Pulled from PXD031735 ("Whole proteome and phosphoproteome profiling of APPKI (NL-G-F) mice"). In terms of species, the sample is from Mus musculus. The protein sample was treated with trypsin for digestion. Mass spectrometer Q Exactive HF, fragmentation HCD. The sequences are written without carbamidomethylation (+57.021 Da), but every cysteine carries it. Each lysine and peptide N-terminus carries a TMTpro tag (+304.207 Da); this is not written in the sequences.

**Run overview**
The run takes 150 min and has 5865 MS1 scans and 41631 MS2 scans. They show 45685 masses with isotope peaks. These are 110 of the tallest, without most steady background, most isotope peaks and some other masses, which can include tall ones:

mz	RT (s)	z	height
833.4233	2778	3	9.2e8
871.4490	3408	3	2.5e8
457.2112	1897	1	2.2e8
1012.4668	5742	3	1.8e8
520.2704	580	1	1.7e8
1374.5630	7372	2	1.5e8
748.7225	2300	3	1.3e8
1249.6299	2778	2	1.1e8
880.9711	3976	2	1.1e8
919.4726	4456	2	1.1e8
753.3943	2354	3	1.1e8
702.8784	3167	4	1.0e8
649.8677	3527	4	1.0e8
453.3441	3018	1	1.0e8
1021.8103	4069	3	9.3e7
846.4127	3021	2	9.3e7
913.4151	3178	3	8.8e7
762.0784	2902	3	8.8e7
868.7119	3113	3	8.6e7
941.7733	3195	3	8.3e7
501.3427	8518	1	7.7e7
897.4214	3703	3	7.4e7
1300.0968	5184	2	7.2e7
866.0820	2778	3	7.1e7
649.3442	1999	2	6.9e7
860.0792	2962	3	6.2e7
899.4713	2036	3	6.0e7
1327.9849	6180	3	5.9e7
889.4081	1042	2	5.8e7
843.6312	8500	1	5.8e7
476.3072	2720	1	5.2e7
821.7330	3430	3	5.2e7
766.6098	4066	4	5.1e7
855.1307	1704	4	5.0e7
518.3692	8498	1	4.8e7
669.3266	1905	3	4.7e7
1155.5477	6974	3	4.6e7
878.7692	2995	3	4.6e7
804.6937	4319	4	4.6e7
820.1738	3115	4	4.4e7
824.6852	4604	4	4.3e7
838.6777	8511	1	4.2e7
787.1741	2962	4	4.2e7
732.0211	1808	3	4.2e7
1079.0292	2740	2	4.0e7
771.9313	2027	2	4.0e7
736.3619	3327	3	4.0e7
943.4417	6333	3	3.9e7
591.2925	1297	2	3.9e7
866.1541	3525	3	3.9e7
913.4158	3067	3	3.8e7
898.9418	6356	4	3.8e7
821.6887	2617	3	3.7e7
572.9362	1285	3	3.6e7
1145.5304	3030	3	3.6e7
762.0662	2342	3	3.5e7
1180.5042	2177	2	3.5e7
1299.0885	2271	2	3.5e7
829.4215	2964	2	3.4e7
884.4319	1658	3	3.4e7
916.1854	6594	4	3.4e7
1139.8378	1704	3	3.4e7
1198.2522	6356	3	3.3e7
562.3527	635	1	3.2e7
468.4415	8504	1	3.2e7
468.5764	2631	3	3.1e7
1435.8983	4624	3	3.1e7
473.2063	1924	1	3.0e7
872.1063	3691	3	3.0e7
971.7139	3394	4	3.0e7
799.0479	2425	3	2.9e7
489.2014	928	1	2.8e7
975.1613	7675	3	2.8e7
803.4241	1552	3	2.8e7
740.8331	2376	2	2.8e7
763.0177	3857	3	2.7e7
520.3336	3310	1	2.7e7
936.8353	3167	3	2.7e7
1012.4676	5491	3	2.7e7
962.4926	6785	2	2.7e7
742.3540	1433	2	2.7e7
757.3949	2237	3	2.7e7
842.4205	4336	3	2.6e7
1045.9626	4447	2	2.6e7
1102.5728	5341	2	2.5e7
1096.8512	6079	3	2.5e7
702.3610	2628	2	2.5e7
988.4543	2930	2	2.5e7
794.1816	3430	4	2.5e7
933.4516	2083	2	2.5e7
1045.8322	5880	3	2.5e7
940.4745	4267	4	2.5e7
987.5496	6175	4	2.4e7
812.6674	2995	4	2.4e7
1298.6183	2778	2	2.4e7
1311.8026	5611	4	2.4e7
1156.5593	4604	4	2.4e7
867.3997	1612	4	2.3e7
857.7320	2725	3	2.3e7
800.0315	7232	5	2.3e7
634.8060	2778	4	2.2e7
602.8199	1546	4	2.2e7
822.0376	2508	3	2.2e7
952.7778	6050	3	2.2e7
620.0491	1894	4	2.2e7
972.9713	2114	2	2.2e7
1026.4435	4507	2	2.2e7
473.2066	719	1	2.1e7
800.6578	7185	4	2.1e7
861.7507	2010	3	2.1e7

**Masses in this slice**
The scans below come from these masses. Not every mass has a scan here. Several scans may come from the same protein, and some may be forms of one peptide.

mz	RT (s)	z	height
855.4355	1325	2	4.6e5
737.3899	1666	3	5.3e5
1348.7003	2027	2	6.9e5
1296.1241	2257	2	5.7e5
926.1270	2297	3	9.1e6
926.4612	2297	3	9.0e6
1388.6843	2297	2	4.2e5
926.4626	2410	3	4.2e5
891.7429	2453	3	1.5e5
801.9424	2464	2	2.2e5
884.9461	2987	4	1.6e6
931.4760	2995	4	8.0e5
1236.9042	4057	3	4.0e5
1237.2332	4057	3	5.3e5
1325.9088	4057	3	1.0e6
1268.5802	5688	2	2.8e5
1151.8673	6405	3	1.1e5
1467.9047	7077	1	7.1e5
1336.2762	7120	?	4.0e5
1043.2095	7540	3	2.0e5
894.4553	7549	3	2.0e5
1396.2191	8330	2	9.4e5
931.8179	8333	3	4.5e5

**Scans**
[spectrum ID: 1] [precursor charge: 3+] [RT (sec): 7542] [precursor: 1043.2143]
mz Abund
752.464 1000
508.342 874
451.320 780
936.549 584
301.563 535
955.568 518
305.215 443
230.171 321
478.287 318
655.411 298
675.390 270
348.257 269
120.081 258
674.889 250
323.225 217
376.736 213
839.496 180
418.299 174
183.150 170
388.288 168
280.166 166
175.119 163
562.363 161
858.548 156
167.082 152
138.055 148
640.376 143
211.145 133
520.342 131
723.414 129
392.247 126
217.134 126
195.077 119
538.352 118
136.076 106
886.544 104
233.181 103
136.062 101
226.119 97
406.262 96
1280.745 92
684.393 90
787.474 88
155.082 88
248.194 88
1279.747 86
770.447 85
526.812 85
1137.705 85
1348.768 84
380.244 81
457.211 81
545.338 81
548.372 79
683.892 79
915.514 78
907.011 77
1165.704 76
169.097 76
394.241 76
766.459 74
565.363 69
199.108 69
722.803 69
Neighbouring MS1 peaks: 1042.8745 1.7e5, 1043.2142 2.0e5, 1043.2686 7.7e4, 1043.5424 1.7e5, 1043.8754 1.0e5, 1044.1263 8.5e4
First choice: LNTHPAYLQIPEEPRGSEGTLNETR via the M+1 peak 25% or QNAISQPASGSTFSHHSM(+15.99)VSMLGK via the M+1 peak 15%
The evidence is split between these peptides.
Peak annotations for the leading candidate: intact tag 305.22, b1 418.30, y1 175.12, immonium Y 136.08, b4 770.45

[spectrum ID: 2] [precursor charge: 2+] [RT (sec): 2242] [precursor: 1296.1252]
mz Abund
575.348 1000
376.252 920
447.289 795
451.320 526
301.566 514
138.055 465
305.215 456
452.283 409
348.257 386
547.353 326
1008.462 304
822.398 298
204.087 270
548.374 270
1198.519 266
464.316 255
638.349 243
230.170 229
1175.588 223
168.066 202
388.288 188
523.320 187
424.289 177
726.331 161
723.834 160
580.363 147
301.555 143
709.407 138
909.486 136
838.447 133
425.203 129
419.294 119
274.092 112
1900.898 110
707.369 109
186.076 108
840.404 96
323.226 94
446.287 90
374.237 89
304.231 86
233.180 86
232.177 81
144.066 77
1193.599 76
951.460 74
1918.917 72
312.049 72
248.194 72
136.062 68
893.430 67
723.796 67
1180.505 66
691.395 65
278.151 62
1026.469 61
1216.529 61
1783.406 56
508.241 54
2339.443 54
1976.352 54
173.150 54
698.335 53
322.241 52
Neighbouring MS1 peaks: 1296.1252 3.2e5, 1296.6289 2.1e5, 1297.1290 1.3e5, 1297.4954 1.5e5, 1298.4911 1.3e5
First choice: AAQPPTETAES(+79.97)SQAEEEK 35% or AAQPPT(+79.97)ETAESSQAEEEK 35% or AAQPPTETAESS(+79.97)QAEEEK 20% or AAQPPTET(+79.97)AESSQAEEEK 10%
Same sequence; the site is what is uncertain.
Peak annotations for the leading candidate: b3 575.35, b1 376.25, b2 447.29, y1 451.32, intact tag 305.22, a1 348.26, a3 547.35, y2 580.36, y3 709.41, y5 909.49, y4 838.45, internal PPTE 425.20, a2 419.29, y8-H3PO4 1193.60, y15-H3PO4 1918.92, y3-H2O 691.40

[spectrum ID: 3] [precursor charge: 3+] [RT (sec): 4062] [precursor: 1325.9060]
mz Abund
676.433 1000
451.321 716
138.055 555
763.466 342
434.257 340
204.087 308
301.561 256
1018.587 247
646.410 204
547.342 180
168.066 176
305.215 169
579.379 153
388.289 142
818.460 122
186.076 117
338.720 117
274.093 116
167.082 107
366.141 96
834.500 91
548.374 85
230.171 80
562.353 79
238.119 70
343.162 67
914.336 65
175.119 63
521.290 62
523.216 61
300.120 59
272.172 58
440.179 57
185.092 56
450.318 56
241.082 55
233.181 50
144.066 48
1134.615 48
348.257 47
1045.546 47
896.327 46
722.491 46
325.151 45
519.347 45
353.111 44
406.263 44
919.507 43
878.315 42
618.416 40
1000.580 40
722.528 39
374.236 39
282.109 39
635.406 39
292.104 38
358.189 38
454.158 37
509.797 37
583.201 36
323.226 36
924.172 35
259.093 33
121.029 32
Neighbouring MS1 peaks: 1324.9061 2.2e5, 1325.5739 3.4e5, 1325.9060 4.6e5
First choice: no peptide assigned

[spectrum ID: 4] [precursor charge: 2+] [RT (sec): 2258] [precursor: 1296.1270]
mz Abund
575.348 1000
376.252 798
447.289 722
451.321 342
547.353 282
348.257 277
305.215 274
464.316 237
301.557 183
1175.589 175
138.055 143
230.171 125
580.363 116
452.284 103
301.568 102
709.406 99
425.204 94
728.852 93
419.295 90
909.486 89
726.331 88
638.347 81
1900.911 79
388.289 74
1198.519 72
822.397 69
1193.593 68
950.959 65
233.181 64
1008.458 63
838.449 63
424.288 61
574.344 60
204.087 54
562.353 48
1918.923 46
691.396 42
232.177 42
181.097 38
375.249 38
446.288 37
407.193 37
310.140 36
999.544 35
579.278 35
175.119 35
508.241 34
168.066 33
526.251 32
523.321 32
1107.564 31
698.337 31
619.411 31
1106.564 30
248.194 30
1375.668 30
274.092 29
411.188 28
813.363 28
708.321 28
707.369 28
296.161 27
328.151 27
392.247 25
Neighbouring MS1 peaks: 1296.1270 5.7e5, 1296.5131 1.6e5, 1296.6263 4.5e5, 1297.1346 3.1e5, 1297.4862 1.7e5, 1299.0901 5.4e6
First choice: AAQPPTETAESS(+79.97)QAEEEK 65% or AAQPPTETAES(+79.97)SQAEEEK 30%
Same sequence; the site is what is uncertain.
Peak annotations for the leading candidate: b3 575.35, b1 376.25, b2 447.29, y1 451.32, a3 547.35, a1 348.26, intact tag 305.22, y2 580.36, y3 709.41, internal PPTE 425.20, a2 419.30, y5 909.49, y8-H3PO4 1193.59, y4 838.45, y2-H2O 562.35, y15-H3PO4 1918.92, y3-H2O 691.40, internal PTE-H2O 310.14, b7 999.54, internal PPTET 526.25, y7-H3PO4 isotope 1107.56, y7-H3PO4 1106.56, internal PPT 296.16, internal PTE 328.15

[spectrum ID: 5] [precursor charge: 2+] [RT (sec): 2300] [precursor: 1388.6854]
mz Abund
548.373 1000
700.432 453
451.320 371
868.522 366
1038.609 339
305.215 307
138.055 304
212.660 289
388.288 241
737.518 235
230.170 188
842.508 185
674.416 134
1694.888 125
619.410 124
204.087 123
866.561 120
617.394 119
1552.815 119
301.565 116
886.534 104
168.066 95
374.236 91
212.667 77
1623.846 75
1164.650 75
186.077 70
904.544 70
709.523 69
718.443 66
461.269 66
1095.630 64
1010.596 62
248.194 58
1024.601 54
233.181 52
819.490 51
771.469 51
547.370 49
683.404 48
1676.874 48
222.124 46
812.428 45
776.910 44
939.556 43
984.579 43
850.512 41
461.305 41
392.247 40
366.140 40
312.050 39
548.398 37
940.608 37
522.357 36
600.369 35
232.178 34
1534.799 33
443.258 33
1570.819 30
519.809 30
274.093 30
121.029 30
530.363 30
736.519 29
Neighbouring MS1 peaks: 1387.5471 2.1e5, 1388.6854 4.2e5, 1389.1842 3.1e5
First choice: KEGDGS(+79.97)ATTDAAPATS(+79.97)PK 60% or KEGDGSAT(+79.97)TDAAPATS(+79.97)PK 20% or KEGDGSATT(+79.97)DAAPATS(+79.97)PK 15%
Same sequence; the site is what is uncertain.
Peak annotations for the leading candidate: y2 548.37, y1 451.32, b4 1038.61, intact tag 305.22, b1 737.52, b12-H3PO4 1694.89, b2 866.56, y3-H3PO4 617.39, b10-H3PO4 1552.82, y6-H3PO4 886.53, b11-H3PO4 1623.85, b6-H3PO4 1164.65, a1 709.52, y4-H3PO4 718.44, b5 1095.63, b11-H3PO4++ 812.43, b10-H3PO4++ 776.91, y2-H2O 530.36

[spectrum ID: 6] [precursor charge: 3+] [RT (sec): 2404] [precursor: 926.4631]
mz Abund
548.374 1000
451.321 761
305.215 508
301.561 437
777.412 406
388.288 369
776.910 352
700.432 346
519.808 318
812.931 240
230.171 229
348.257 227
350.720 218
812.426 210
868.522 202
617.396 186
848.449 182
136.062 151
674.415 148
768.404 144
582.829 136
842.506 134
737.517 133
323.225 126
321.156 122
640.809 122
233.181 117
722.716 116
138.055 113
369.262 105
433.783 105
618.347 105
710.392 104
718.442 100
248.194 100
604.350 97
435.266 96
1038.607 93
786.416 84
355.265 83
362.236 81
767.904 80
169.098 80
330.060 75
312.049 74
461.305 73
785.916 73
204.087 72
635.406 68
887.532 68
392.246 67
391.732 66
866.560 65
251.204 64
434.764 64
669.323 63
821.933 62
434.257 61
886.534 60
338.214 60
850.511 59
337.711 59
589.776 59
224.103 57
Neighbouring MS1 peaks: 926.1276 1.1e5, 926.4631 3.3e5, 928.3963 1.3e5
First choice: KEGDGS(+79.97)ATTDAAPATS(+79.97)PK via the M+1 peak 60% or KEGDGS(+79.97)ATTDAAPAT(+79.97)SPK via the M+1 peak 40%
Same sequence; the site is what is uncertain.
Peak annotations for the leading candidate: y2 548.37, y1 451.32, intact tag 305.22, b10-H3PO4++ isotope 777.41, b10-H3PO4++ 776.91, b4++ 519.81, b11-H3PO4++ isotope 812.93, b11-H3PO4++ 812.43, y3-H3PO4 617.40, b6-H3PO4++ 582.83, b1 737.52, b1++ 369.26, b2++ 433.78, b7-H3PO4++ 618.35, y4-H3PO4 718.44, b4 1038.61, y6-H3PO4 isotope 887.53, b2 866.56, y6-H3PO4 886.53

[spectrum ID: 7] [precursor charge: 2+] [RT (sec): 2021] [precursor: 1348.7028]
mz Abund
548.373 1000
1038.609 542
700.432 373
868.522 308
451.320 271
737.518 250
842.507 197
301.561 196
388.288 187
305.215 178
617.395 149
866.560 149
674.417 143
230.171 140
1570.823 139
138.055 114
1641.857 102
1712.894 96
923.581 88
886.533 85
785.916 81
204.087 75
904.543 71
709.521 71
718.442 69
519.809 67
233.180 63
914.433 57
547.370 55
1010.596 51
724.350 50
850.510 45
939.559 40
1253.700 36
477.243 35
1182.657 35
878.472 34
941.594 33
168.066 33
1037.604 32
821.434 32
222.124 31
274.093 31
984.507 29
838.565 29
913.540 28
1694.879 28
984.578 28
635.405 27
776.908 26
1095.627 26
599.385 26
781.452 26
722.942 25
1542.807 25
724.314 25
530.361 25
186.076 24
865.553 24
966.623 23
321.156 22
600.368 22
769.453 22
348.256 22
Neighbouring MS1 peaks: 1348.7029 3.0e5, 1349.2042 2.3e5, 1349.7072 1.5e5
First choice: KEGDGSATTDAAPATS(+79.97)PK 80% or KEGDGSATTDAAPAT(+79.97)SPK 15%
Same sequence; the site is what is uncertain.
Peak annotations for the leading candidate: y2 548.37, b4 1038.61, y1 451.32, b1 737.52, intact tag 305.22, y3-H3PO4 617.40, b2 866.56, b10 1570.82, b11 1641.86, b12 1712.89, b3 923.58, y6-H3PO4 886.53, b10++ 785.92, a1 709.52, y4-H3PO4 718.44, b7 1253.70, b6 1182.66, b11++ 821.43, y6 984.51, a2 838.57, b12-H2O 1694.88, b10-H2O++ 776.91, b5 1095.63, y2-H2O 530.36

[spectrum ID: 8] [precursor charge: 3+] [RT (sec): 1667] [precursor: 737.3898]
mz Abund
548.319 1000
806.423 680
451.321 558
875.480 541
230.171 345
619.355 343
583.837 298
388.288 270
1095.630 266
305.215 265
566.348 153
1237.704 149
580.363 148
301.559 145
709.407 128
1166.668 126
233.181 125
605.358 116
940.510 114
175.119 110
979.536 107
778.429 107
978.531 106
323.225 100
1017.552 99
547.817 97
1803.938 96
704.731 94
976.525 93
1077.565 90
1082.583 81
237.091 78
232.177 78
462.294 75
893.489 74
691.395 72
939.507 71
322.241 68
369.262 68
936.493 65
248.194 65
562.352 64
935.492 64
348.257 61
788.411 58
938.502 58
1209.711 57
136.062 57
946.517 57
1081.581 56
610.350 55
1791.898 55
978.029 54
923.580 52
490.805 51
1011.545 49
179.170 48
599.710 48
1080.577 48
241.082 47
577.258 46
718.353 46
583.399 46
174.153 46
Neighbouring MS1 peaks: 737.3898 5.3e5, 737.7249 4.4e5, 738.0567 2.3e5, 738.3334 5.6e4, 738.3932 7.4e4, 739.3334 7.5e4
First choice: KGEGDAAPS(+79.97)EEK 99%
Peak annotations: b5++ 548.32, y1 451.32, y5-H3PO4 875.48, b7++ 619.36, b6++ 583.84, b5 1095.63, intact tag 305.22, b7 1237.70, y2 580.36, y3 709.41, b6 1166.67, y4-H3PO4 778.43, y7-H3PO4 1017.55, parent-H3PO4+++ 704.73, b3++ 462.29, y3-H2O 691.40, b1++ 369.26, y2-H2O 562.35, a7 1209.71, y6-H3PO4 946.52, b7-H2O++ 610.35, b3 923.58, b4++ 490.81

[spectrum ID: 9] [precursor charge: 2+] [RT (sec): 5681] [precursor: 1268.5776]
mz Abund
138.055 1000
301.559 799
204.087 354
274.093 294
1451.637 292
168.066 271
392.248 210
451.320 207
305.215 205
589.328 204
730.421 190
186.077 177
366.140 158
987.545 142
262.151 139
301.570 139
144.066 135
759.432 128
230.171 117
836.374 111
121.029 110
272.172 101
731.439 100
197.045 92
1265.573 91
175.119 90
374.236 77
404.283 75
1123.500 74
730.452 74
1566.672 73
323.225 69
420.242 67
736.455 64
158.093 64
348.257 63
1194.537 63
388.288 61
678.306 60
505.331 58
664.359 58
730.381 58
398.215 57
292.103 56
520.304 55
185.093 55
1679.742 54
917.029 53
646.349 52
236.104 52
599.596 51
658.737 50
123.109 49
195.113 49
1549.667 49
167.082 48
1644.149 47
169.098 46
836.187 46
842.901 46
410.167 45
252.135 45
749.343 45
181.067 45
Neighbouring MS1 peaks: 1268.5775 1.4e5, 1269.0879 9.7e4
First choice: SQS(+79.97)GILDGEAATWSATGEESR 98%
Peak annotations: y14 1451.64, b1 392.25, intact tag 305.22, b3-H3PO4 589.33, b7-H3PO4 987.55, y2 262.15, b5-H3PO4 759.43, y8 836.37, y12 1265.57, y1 175.12, y10 1123.50, y15 1566.67, y1-NH3 158.09, y11 1194.54, y6 678.31, b2 520.30, y16 1679.74, b4-H3PO4 646.35, y7 749.34

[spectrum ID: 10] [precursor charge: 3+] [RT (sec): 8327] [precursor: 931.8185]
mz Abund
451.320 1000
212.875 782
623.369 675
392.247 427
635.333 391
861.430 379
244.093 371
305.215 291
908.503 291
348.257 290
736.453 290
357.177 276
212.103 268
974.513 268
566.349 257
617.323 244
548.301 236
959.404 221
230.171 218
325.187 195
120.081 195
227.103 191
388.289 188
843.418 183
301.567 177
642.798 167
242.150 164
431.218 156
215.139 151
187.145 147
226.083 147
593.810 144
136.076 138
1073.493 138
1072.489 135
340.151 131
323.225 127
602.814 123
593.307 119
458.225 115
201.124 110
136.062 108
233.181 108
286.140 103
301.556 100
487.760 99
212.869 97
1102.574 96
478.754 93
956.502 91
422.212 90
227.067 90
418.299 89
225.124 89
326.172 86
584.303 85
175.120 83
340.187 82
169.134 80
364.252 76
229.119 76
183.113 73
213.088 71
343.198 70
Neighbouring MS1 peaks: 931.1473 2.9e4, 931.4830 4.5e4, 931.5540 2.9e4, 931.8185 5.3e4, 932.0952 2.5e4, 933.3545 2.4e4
First choice: SSSS(+79.97)PELQTLQDILGDLGDK via the M+2 peak 65% or SSS(+79.97)SPELQTLQDILGDLGDK via the M+2 peak 25% or SS(+79.97)SSPELQTLQDILGDLGDK via the M+2 peak 5%
Same sequence; the site is what is uncertain.
Peak annotations for the leading candidate: y1 451.32, y3 623.37, b1 392.25, b4-H3PO4 635.33, b6-H3PO4 861.43, intact tag 305.22, y6 908.50, y4 736.45, internal LQD 357.18, b7-H3PO4 974.51, y2 566.35, b3-H2O 548.30, b6 959.40, internal LQT-H2O 325.19, b7 isotope 1073.49, b7 1072.49, internal TLQD 458.23, internal LGD 286.14, b8-H3PO4 1102.57, internal PEL 340.19, a1 364.25, internal LQT 343.20

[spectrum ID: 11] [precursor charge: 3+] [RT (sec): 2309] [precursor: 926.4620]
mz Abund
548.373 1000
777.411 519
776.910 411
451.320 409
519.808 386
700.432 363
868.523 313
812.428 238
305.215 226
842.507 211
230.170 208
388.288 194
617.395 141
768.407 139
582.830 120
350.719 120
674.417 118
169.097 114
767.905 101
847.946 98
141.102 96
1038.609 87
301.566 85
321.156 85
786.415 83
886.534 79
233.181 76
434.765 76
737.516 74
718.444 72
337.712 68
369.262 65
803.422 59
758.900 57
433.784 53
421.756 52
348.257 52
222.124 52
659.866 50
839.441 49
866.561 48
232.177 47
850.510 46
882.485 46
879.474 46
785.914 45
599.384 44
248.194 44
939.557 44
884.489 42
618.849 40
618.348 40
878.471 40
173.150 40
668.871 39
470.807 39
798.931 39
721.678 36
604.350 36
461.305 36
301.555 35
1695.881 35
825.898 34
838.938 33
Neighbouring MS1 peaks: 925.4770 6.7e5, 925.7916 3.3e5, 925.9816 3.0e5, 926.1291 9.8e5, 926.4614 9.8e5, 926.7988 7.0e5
First choice: KEGDGS(+79.97)ATTDAAPATS(+79.97)PK via the M+1 peak 65%
Peak annotations: y2 548.37, b10-H3PO4++ isotope 777.41, b10-H3PO4++ 776.91, y1 451.32, b4++ 519.81, b11-H3PO4++ 812.43, intact tag 305.22, y3-H3PO4 617.40, b6-H3PO4++ 582.83, internal AP 169.10, b12-H3PO4++ 847.95, internal AP-CO 141.10, b4 1038.61, y6-H3PO4 886.53, b1 737.52, y4-H3PO4 718.44, b1++ 369.26, b2++ 433.78, b2 866.56, b7-H3PO4++ isotope 618.85, b7-H3PO4++ 618.35, b8-H3PO4++ 668.87, b10++ 825.90

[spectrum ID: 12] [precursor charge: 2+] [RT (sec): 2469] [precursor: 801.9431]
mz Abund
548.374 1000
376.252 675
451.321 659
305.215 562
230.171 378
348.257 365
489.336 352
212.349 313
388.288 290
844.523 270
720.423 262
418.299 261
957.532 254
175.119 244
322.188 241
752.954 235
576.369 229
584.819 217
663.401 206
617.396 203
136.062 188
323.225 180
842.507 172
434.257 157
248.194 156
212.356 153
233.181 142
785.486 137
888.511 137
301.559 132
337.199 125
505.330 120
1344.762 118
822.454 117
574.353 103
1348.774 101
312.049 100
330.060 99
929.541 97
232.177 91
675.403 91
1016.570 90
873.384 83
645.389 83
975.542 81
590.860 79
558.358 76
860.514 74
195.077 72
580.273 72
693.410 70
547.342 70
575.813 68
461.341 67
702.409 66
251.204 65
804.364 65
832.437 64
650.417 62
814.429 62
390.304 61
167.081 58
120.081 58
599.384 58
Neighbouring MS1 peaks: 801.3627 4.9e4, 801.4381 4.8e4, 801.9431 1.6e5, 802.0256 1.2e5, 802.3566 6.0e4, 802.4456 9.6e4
First choice: ALSSGPAS(+79.97)PK 99%
Peak annotations: y2 548.37, b1 376.25, y1 451.32, intact tag 305.22, a1 348.26, b2 489.34, b5 720.42, b8-H3PO4 957.53, parent-H3PO4++ 752.95, b3 576.37, b4 663.40, y3-H3PO4 617.40, y6-H3PO4 842.51, y5-H3PO4 785.49, b7 888.51, y7-H3PO4 929.54, y8-H3PO4 1016.57, b4-H2O 645.39, b3-H2O 558.36, a7 860.51, a2 461.34, b5-H2O 702.41

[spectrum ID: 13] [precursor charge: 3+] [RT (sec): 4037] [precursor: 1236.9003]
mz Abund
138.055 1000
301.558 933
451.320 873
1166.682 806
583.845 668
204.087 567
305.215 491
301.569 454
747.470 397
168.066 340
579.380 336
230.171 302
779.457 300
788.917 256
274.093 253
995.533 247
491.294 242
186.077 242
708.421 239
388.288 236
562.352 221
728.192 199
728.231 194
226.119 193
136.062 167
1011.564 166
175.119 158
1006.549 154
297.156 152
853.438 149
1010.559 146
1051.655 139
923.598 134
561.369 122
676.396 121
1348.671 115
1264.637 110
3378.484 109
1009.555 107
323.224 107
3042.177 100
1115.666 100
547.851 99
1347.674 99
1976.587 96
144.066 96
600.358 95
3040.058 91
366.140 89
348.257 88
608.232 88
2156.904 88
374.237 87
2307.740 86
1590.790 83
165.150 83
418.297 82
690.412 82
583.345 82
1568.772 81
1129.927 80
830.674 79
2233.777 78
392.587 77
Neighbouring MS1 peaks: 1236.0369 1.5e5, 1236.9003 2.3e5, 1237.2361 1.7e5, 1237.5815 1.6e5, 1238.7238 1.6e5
First choice: WKQDPS(+79.97)EDEQEQGTS(+79.97)AESEAEQK 80% or WKQDPS(+79.97)EDEQEQGT(+79.97)SAESEAEQK 15%
Same sequence; the site is what is uncertain.
Peak annotations for the leading candidate: y1 451.32, b4 1166.68, b4++ 583.85, intact tag 305.22, y2 579.38, y4 779.46, b8-H3PO4++ 788.92, y6 995.53, b1 491.29, y3 708.42, y2-NH3 562.35, b9-H3PO4++ 853.44, b3 1051.66, b2 923.60, y2-H2O 561.37, internal KQD 676.40, y9-H3PO4 1264.64, y3-H2O 690.41

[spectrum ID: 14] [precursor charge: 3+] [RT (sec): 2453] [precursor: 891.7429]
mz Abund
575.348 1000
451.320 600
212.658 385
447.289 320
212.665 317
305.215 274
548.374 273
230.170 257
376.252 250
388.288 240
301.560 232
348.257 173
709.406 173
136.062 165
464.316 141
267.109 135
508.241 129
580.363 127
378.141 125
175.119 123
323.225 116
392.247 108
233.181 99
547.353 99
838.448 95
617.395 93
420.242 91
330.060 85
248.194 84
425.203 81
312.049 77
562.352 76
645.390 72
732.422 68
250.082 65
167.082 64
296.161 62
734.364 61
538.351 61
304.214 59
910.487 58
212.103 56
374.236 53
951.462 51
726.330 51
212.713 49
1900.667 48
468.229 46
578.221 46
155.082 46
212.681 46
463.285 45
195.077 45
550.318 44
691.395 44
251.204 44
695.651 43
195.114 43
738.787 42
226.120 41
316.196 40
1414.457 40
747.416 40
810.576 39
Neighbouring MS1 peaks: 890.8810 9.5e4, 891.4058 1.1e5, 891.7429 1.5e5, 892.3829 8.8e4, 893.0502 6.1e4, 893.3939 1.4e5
First choice: AAQPPT(+79.97)ET(+79.97)AESSQAEEEK via the M+2 peak 20% or AAQPPT(+79.97)ETAES(+79.97)SQAEEEK via the M+2 peak 20% or AAQPPTET(+79.97)AES(+79.97)SQAEEEK via the M+2 peak 15% or AAQPPT(+79.97)ETAESS(+79.97)QAEEEK via the M+2 peak 15%
Same sequence; the site is what is uncertain.
Peak annotations for the leading candidate: b3 575.35, y1 451.32, b2 447.29, intact tag 305.22, b1 376.25, a1 348.26, y3 709.41, y2 580.36, a3 547.35, y4 838.45, y2-H2O 562.35, y3-H2O 691.40

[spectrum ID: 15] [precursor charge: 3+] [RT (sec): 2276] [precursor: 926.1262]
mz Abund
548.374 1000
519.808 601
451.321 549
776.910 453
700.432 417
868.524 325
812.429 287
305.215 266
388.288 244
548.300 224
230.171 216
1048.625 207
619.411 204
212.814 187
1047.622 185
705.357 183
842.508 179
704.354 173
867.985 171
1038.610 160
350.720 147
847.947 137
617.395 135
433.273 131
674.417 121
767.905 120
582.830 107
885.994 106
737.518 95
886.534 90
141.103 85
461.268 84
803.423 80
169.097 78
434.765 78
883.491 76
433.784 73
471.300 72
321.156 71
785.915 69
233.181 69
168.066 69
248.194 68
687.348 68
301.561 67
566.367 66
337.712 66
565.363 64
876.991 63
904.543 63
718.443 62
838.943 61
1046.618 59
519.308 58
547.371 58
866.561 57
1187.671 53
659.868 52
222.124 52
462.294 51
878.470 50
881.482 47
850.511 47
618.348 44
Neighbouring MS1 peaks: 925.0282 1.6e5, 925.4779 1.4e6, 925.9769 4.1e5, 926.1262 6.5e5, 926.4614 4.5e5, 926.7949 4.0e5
First choice: KEGDGS(+79.97)ATTDAAPATS(+79.97)PK 95%
Peak annotations: y2 548.37, b4++ 519.81, y1 451.32, b10-H3PO4++ 776.91, b11-H3PO4++ 812.43, intact tag 305.22, b4 1038.61, b12-H3PO4++ 847.95, y3-H3PO4 617.40, b6-H3PO4++ 582.83, b1 737.52, y6-H3PO4 886.53, internal AP-CO 141.10, internal AP 169.10, b2++ 433.78, y4-H3PO4 718.44, b2 866.56, b3++ 462.29, b7-H3PO4++ 618.35

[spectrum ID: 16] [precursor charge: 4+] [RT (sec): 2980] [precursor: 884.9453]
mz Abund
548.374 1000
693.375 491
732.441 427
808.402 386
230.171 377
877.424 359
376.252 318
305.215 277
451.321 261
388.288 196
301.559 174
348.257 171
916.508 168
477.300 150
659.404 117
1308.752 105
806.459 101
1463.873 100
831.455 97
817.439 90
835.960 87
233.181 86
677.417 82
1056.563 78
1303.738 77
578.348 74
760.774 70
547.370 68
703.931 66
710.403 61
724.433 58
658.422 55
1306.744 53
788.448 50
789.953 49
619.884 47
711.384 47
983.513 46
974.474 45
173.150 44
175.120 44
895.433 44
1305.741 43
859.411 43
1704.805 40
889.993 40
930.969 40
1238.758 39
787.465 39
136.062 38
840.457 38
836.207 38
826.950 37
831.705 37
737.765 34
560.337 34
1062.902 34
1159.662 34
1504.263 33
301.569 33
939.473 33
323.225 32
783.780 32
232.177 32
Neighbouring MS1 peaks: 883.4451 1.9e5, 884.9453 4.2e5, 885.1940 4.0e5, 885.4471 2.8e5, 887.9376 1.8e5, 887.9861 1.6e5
First choice: ATTDN(+0.98)S(+79.97)PSS(+79.97)KAEDGPAKEEPK 90%
Peak annotations: y2 548.37, b4 693.38, y8++ 732.44, b5 808.40, b6-H3PO4 877.42, b1 376.25, intact tag 305.22, y1 451.32, a1 348.26, b2 477.30, y3-H2O 659.40, y4 806.46, y8 1463.87, y3 677.42, b3 578.35, y7++ 703.93, internal GPAK 658.42, y4-H2O 788.45, y9++ 789.95, y5++ 619.88, b7-H3PO4 974.47, y11++ 889.99, y5 1238.76, y12+++ 737.77, b3-H2O 560.34

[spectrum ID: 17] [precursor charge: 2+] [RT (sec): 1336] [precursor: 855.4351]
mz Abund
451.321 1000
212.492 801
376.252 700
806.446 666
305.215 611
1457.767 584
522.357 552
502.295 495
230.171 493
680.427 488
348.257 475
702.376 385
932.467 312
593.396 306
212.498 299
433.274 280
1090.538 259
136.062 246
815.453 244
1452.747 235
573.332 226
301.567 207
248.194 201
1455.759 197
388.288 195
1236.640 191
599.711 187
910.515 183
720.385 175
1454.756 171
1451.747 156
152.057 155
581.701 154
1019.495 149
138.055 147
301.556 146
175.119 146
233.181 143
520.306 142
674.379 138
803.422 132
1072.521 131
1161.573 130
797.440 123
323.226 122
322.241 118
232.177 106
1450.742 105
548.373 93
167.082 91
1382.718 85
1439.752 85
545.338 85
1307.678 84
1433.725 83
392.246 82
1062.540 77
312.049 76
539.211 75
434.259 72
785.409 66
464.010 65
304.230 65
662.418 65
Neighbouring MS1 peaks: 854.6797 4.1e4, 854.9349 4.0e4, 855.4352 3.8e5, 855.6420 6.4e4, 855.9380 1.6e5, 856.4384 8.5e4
First choice: AGS(+79.97)AETESAAK 80% or AGSAET(+79.97)ESAAK 15%
Same sequence; the site is what is uncertain.
Peak annotations for the leading candidate: y1 451.32, b1 376.25, parent-H3PO4++ 806.45, intact tag 305.22, y2 522.36, b3-H3PO4 502.30, y4 680.43, a1 348.26, b5-H3PO4 702.38, b7-H3PO4 932.47, y3 593.40, b2 433.27, b9-H3PO4 1090.54, b4-H3PO4 573.33, y10-H3PO4 1236.64, y6 910.52, b8-H3PO4 1019.50, b6-H3PO4 803.42, b10-H3PO4 1161.57, y4-H2O 662.42

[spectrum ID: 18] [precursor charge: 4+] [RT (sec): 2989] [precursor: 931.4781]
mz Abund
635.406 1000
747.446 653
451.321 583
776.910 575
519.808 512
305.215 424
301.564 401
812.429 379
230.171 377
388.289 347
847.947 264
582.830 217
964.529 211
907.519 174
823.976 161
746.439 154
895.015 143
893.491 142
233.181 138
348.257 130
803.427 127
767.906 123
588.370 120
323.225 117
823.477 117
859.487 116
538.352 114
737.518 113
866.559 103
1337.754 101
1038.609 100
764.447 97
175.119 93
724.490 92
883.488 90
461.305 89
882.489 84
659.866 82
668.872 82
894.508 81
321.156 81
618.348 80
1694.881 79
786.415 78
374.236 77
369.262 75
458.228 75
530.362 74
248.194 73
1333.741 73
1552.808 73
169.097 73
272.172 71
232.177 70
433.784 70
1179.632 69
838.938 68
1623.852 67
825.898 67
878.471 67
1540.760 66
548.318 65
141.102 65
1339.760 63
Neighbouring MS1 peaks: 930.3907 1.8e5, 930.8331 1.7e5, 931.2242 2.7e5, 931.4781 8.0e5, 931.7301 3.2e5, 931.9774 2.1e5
First choice: KEGDGS(+79.97)ATTDAAPATS(+79.97)PKAEEPSK via the M+1 peak 85% or KEGDGS(+79.97)ATTDAAPAT(+79.97)SPKAEEPSK via the M+1 peak 15%
Same sequence; the site is what is uncertain.
Peak annotations for the leading candidate: y3 635.41, y8++ 747.45, y1 451.32, b10-H3PO4++ 776.91, b4++ 519.81, intact tag 305.22, b11-H3PO4++ 812.43, b12-H3PO4++ 847.95, b6-H3PO4++ 582.83, y6 964.53, y4-H2O 746.44, y5 893.49, internal PKAEE 859.49, y2 538.35, b1 737.52, b2 866.56, b4 1038.61, y4 764.45, b8-H3PO4++ 668.87, b7-H3PO4++ 618.35, b12-H3PO4 1694.88, b1++ 369.26, internal PK 530.36, b10-H3PO4 1552.81, internal AP 169.10, b2++ 433.78, b11-H3PO4 1623.85, b10++ 825.90, b5++ 548.32, internal AP-CO 141.10

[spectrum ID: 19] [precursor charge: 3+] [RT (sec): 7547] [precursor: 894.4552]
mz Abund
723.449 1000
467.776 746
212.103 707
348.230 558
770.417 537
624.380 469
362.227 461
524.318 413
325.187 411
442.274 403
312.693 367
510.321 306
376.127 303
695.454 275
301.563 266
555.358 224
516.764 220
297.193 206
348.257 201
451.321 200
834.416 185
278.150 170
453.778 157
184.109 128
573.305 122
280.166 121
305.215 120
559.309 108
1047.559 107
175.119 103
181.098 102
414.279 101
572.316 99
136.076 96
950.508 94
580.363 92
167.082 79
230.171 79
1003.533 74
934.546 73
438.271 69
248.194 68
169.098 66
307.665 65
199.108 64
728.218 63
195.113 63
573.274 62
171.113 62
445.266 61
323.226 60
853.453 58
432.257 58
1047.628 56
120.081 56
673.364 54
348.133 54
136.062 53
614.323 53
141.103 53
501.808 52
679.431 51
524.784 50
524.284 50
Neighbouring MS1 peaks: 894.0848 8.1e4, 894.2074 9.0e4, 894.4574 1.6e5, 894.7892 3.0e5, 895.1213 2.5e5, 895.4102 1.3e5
First choice: HLS(+79.97)VPNIIITPPT(+79.97)PTGM(+15.99)GLSR 55% or HLS(+79.97)VPNIIIT(+79.97)PPTPTGM(+15.99)GLSR 30%
Same sequence; the site is what is uncertain.
Peak annotations for the leading candidate: b4-H3PO4 723.45, b6-H3PO4++ 467.78, internal PN 212.10, y8-CH4SO 770.42, b3-H3PO4 624.38, b4-H3PO4++ 362.23, b7-H3PO4++ 524.32, internal PNI 325.19, b1 442.27, b3-H3PO4++ 312.69, internal PPT(+79.97) 376.13, b2 555.36, b6++ 516.76, y8 834.42, internal PN-CO 184.11, b7++ 573.31, intact tag 305.22, y1 175.12, internal TP-H2O 181.10, a1 414.28, y6-CH4SO 572.32, b6-H3PO4 934.55, internal PNII 438.27, internal TP 199.11, internal PP 195.11, internal PTGM(+15.99)GL 573.27, internal GL 171.11, y4 432.26, b7-H3PO4 1047.63, y7-CH4SO 673.36

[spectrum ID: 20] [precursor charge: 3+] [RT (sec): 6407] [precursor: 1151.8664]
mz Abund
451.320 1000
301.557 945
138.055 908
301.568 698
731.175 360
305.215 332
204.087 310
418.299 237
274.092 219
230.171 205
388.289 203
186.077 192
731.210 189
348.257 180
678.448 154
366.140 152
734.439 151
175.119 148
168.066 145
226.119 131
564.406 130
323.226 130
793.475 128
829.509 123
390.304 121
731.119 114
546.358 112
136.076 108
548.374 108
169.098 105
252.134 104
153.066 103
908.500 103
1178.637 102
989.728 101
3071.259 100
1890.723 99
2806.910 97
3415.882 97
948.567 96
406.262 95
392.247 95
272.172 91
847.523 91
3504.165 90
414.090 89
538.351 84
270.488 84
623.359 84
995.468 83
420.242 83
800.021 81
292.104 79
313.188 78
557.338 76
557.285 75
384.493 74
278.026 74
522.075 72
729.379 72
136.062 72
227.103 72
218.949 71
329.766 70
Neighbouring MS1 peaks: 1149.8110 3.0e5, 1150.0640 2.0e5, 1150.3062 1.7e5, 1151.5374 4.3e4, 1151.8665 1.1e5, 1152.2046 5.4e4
First choice: IQTSLTS(+79.97)AS(+79.97)LGSADENSM(+15.99)AQADDNLK via the M+2 peak 30% or IQTSLTS(+79.97)ASLGS(+79.97)ADENSM(+15.99)AQADDNLK via the M+2 peak 20% or IQTSLTS(+79.97)AS(+79.97)LGSADEN(+0.98)SM(+15.99)AQADDNLK via the M+1 peak 15% or IQTSLTS(+79.97)ASLGSADENS(+79.97)M(+15.99)AQADDNLK via the M+2 peak 15%
Peak annotations for the leading candidate: y1 451.32, intact tag 305.22, b1 418.30, y3 678.45, b4 734.44, y2 564.41, y4 793.48, b5-H2O 829.51, a1 390.30, b2 546.36, y5 908.50, y8 1178.64, b6 948.57, b5 847.52

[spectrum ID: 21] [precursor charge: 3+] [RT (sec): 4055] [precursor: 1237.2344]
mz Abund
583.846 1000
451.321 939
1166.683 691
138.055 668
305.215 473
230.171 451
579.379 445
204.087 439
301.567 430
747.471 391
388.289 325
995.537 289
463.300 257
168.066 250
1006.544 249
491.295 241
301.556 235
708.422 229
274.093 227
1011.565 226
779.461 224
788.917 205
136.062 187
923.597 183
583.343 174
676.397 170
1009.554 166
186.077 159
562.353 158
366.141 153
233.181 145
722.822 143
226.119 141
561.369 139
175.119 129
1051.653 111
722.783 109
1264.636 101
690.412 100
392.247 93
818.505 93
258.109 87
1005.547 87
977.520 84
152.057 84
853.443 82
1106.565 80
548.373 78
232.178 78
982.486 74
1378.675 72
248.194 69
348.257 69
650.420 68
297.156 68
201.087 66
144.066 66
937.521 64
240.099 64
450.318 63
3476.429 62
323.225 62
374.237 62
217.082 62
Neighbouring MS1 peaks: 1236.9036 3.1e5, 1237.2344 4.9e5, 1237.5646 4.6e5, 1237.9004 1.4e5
First choice: WKQDPS(+79.97)EDEQEQGTS(+79.97)AESEAEQK via the M+1 peak 75% or WKQDPS(+79.97)EDEQEQGT(+79.97)SAESEAEQK via the M+1 peak 15% or WKQDPS(+79.97)EDEQEQGTSAES(+79.97)EAEQK via the M+1 peak 10%
Same sequence; the site is what is uncertain.
Peak annotations for the leading candidate: b4++ 583.85, y1 451.32, b4 1166.68, intact tag 305.22, y2 579.38, y6 995.54, a1 463.30, b1 491.30, y3 708.42, y4 779.46, b8-H3PO4++ 788.92, b2 923.60, internal KQD 676.40, y2-NH3 562.35, y2-H2O 561.37, b3 1051.65, y9-H3PO4 1264.64, y3-H2O 690.41, internal EQ 258.11, y6-H2O 977.52, b9-H3PO4++ 853.44, y7-H2O 1106.57, internal AE 201.09, internal EQ-H2O 240.10, internal ES 217.08

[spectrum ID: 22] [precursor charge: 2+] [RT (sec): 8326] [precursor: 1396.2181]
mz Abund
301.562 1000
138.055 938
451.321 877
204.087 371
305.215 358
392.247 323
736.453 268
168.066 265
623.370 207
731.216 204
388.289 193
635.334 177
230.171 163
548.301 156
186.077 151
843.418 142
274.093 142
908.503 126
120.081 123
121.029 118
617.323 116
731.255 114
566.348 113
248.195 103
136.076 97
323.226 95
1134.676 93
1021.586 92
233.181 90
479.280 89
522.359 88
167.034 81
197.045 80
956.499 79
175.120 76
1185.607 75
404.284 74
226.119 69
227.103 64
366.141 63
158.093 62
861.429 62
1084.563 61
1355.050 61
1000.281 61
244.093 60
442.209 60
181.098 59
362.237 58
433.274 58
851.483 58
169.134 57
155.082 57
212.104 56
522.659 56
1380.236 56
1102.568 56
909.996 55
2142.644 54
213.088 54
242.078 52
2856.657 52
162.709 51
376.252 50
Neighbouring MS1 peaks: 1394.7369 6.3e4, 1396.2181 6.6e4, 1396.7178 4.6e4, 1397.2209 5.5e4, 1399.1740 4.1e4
First choice: SSSS(+79.97)PELQTLQDILGDLGDK 65% or SSS(+79.97)SPELQTLQDILGDLGDK 30%
Same sequence; the site is what is uncertain.
Peak annotations for the leading candidate: y1 451.32, intact tag 305.22, b1 392.25, y4 736.45, y3 623.37, b4-H3PO4 635.33, b3-H2O 548.30, y6 908.50, y2 566.35, y8 1134.68, y7 1021.59, b2 479.28, b6-H3PO4 861.43, y5 851.48, b8-H3PO4 1102.57

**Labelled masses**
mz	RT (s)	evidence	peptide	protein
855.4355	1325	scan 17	AGS(+79.97)AETESAAK (site uncertain)	Gap43
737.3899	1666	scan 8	KGEGDAAPS(+79.97)EEK	Gap43
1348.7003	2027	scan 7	KEGDGSATTDAAPATS(+79.97)PK (site uncertain)	Gap43
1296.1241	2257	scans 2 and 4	AAQPPTETAESS(+79.97)QAEEEK (site uncertain)	Gap43
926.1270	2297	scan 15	KEGDGS(+79.97)ATTDAAPATS(+79.97)PK	Gap43
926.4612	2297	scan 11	KEGDGS(+79.97)ATTDAAPATS(+79.97)PK via the M+1 peak (uncertain)	Gap43, if the peptide is right
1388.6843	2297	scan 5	KEGDGS(+79.97)ATTDAAPATS(+79.97)PK (site uncertain)	Gap43
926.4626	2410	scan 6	KEGDGS(+79.97)ATTDAAPATS(+79.97)PK via the M+1 peak (site uncertain)	Gap43
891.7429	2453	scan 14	AAQPPT(+79.97)ET(+79.97)AESSQAEEEK via the M+2 peak (only a guess)	Gap43, if the peptide is right
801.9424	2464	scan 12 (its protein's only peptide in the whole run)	ALSSGPAS(+79.97)PK	Cry2 (rests on one peptide)
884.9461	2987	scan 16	ATTDN(+0.98)S(+79.97)PSS(+79.97)KAEDGPAKEEPK	Gap43
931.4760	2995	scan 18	KEGDGS(+79.97)ATTDAAPATS(+79.97)PKAEEPSK via the M+1 peak (site uncertain)	Gap43
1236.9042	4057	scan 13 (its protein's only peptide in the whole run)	WKQDPS(+79.97)EDEQEQGTS(+79.97)AESEAEQK (site uncertain)	Chd2 (rests on one peptide)
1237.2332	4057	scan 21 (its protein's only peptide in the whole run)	WKQDPS(+79.97)EDEQEQGTS(+79.97)AESEAEQK via the M+1 peak (site uncertain)	Chd2 (rests on one peptide)
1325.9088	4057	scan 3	unknown	-
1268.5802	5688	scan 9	SQS(+79.97)GILDGEAATWSATGEESR	Tsc2
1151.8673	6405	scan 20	IQTSLTS(+79.97)AS(+79.97)LGSADENSM(+15.99)AQADDNLK via the M+2 peak (only a guess)	Tsc2, if the peptide is right
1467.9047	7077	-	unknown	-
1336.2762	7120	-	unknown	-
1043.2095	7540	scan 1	LNTHPAYLQIPEEPRGSEGTLNETR via the M+1 peak (only a guess)	-
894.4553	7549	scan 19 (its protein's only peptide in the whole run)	HLS(+79.97)VPNIIITPPT(+79.97)PTGM(+15.99)GLSR (site uncertain)	Uncharacterized protein C16orf74 homolog (Q8K1L6) (rests on one peptide)
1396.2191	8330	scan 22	SSSS(+79.97)PELQTLQDILGDLGDK (site uncertain)	Tsc2
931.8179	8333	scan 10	SSSS(+79.97)PELQTLQDILGDLGDK via the M+2 peak (site uncertain)	Tsc2

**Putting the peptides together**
- Scans 2, 4, 5, 6, 7, 8, 15, 16, 17 and 18: 6 peptides of Neuromodulin (Gap43, P06837). These scans cover residues 81-104, 114-157 and 182-199 of its 227 residues. Scans 11 and 14 may belong here too.
- Scans 9, 10 and 22: 2 peptides of Tuberin (Tsc2, Q61037). These scans cover residues 1386-1405 and 1419-1439 of its 1814 residues. Scan 20 may belong here too.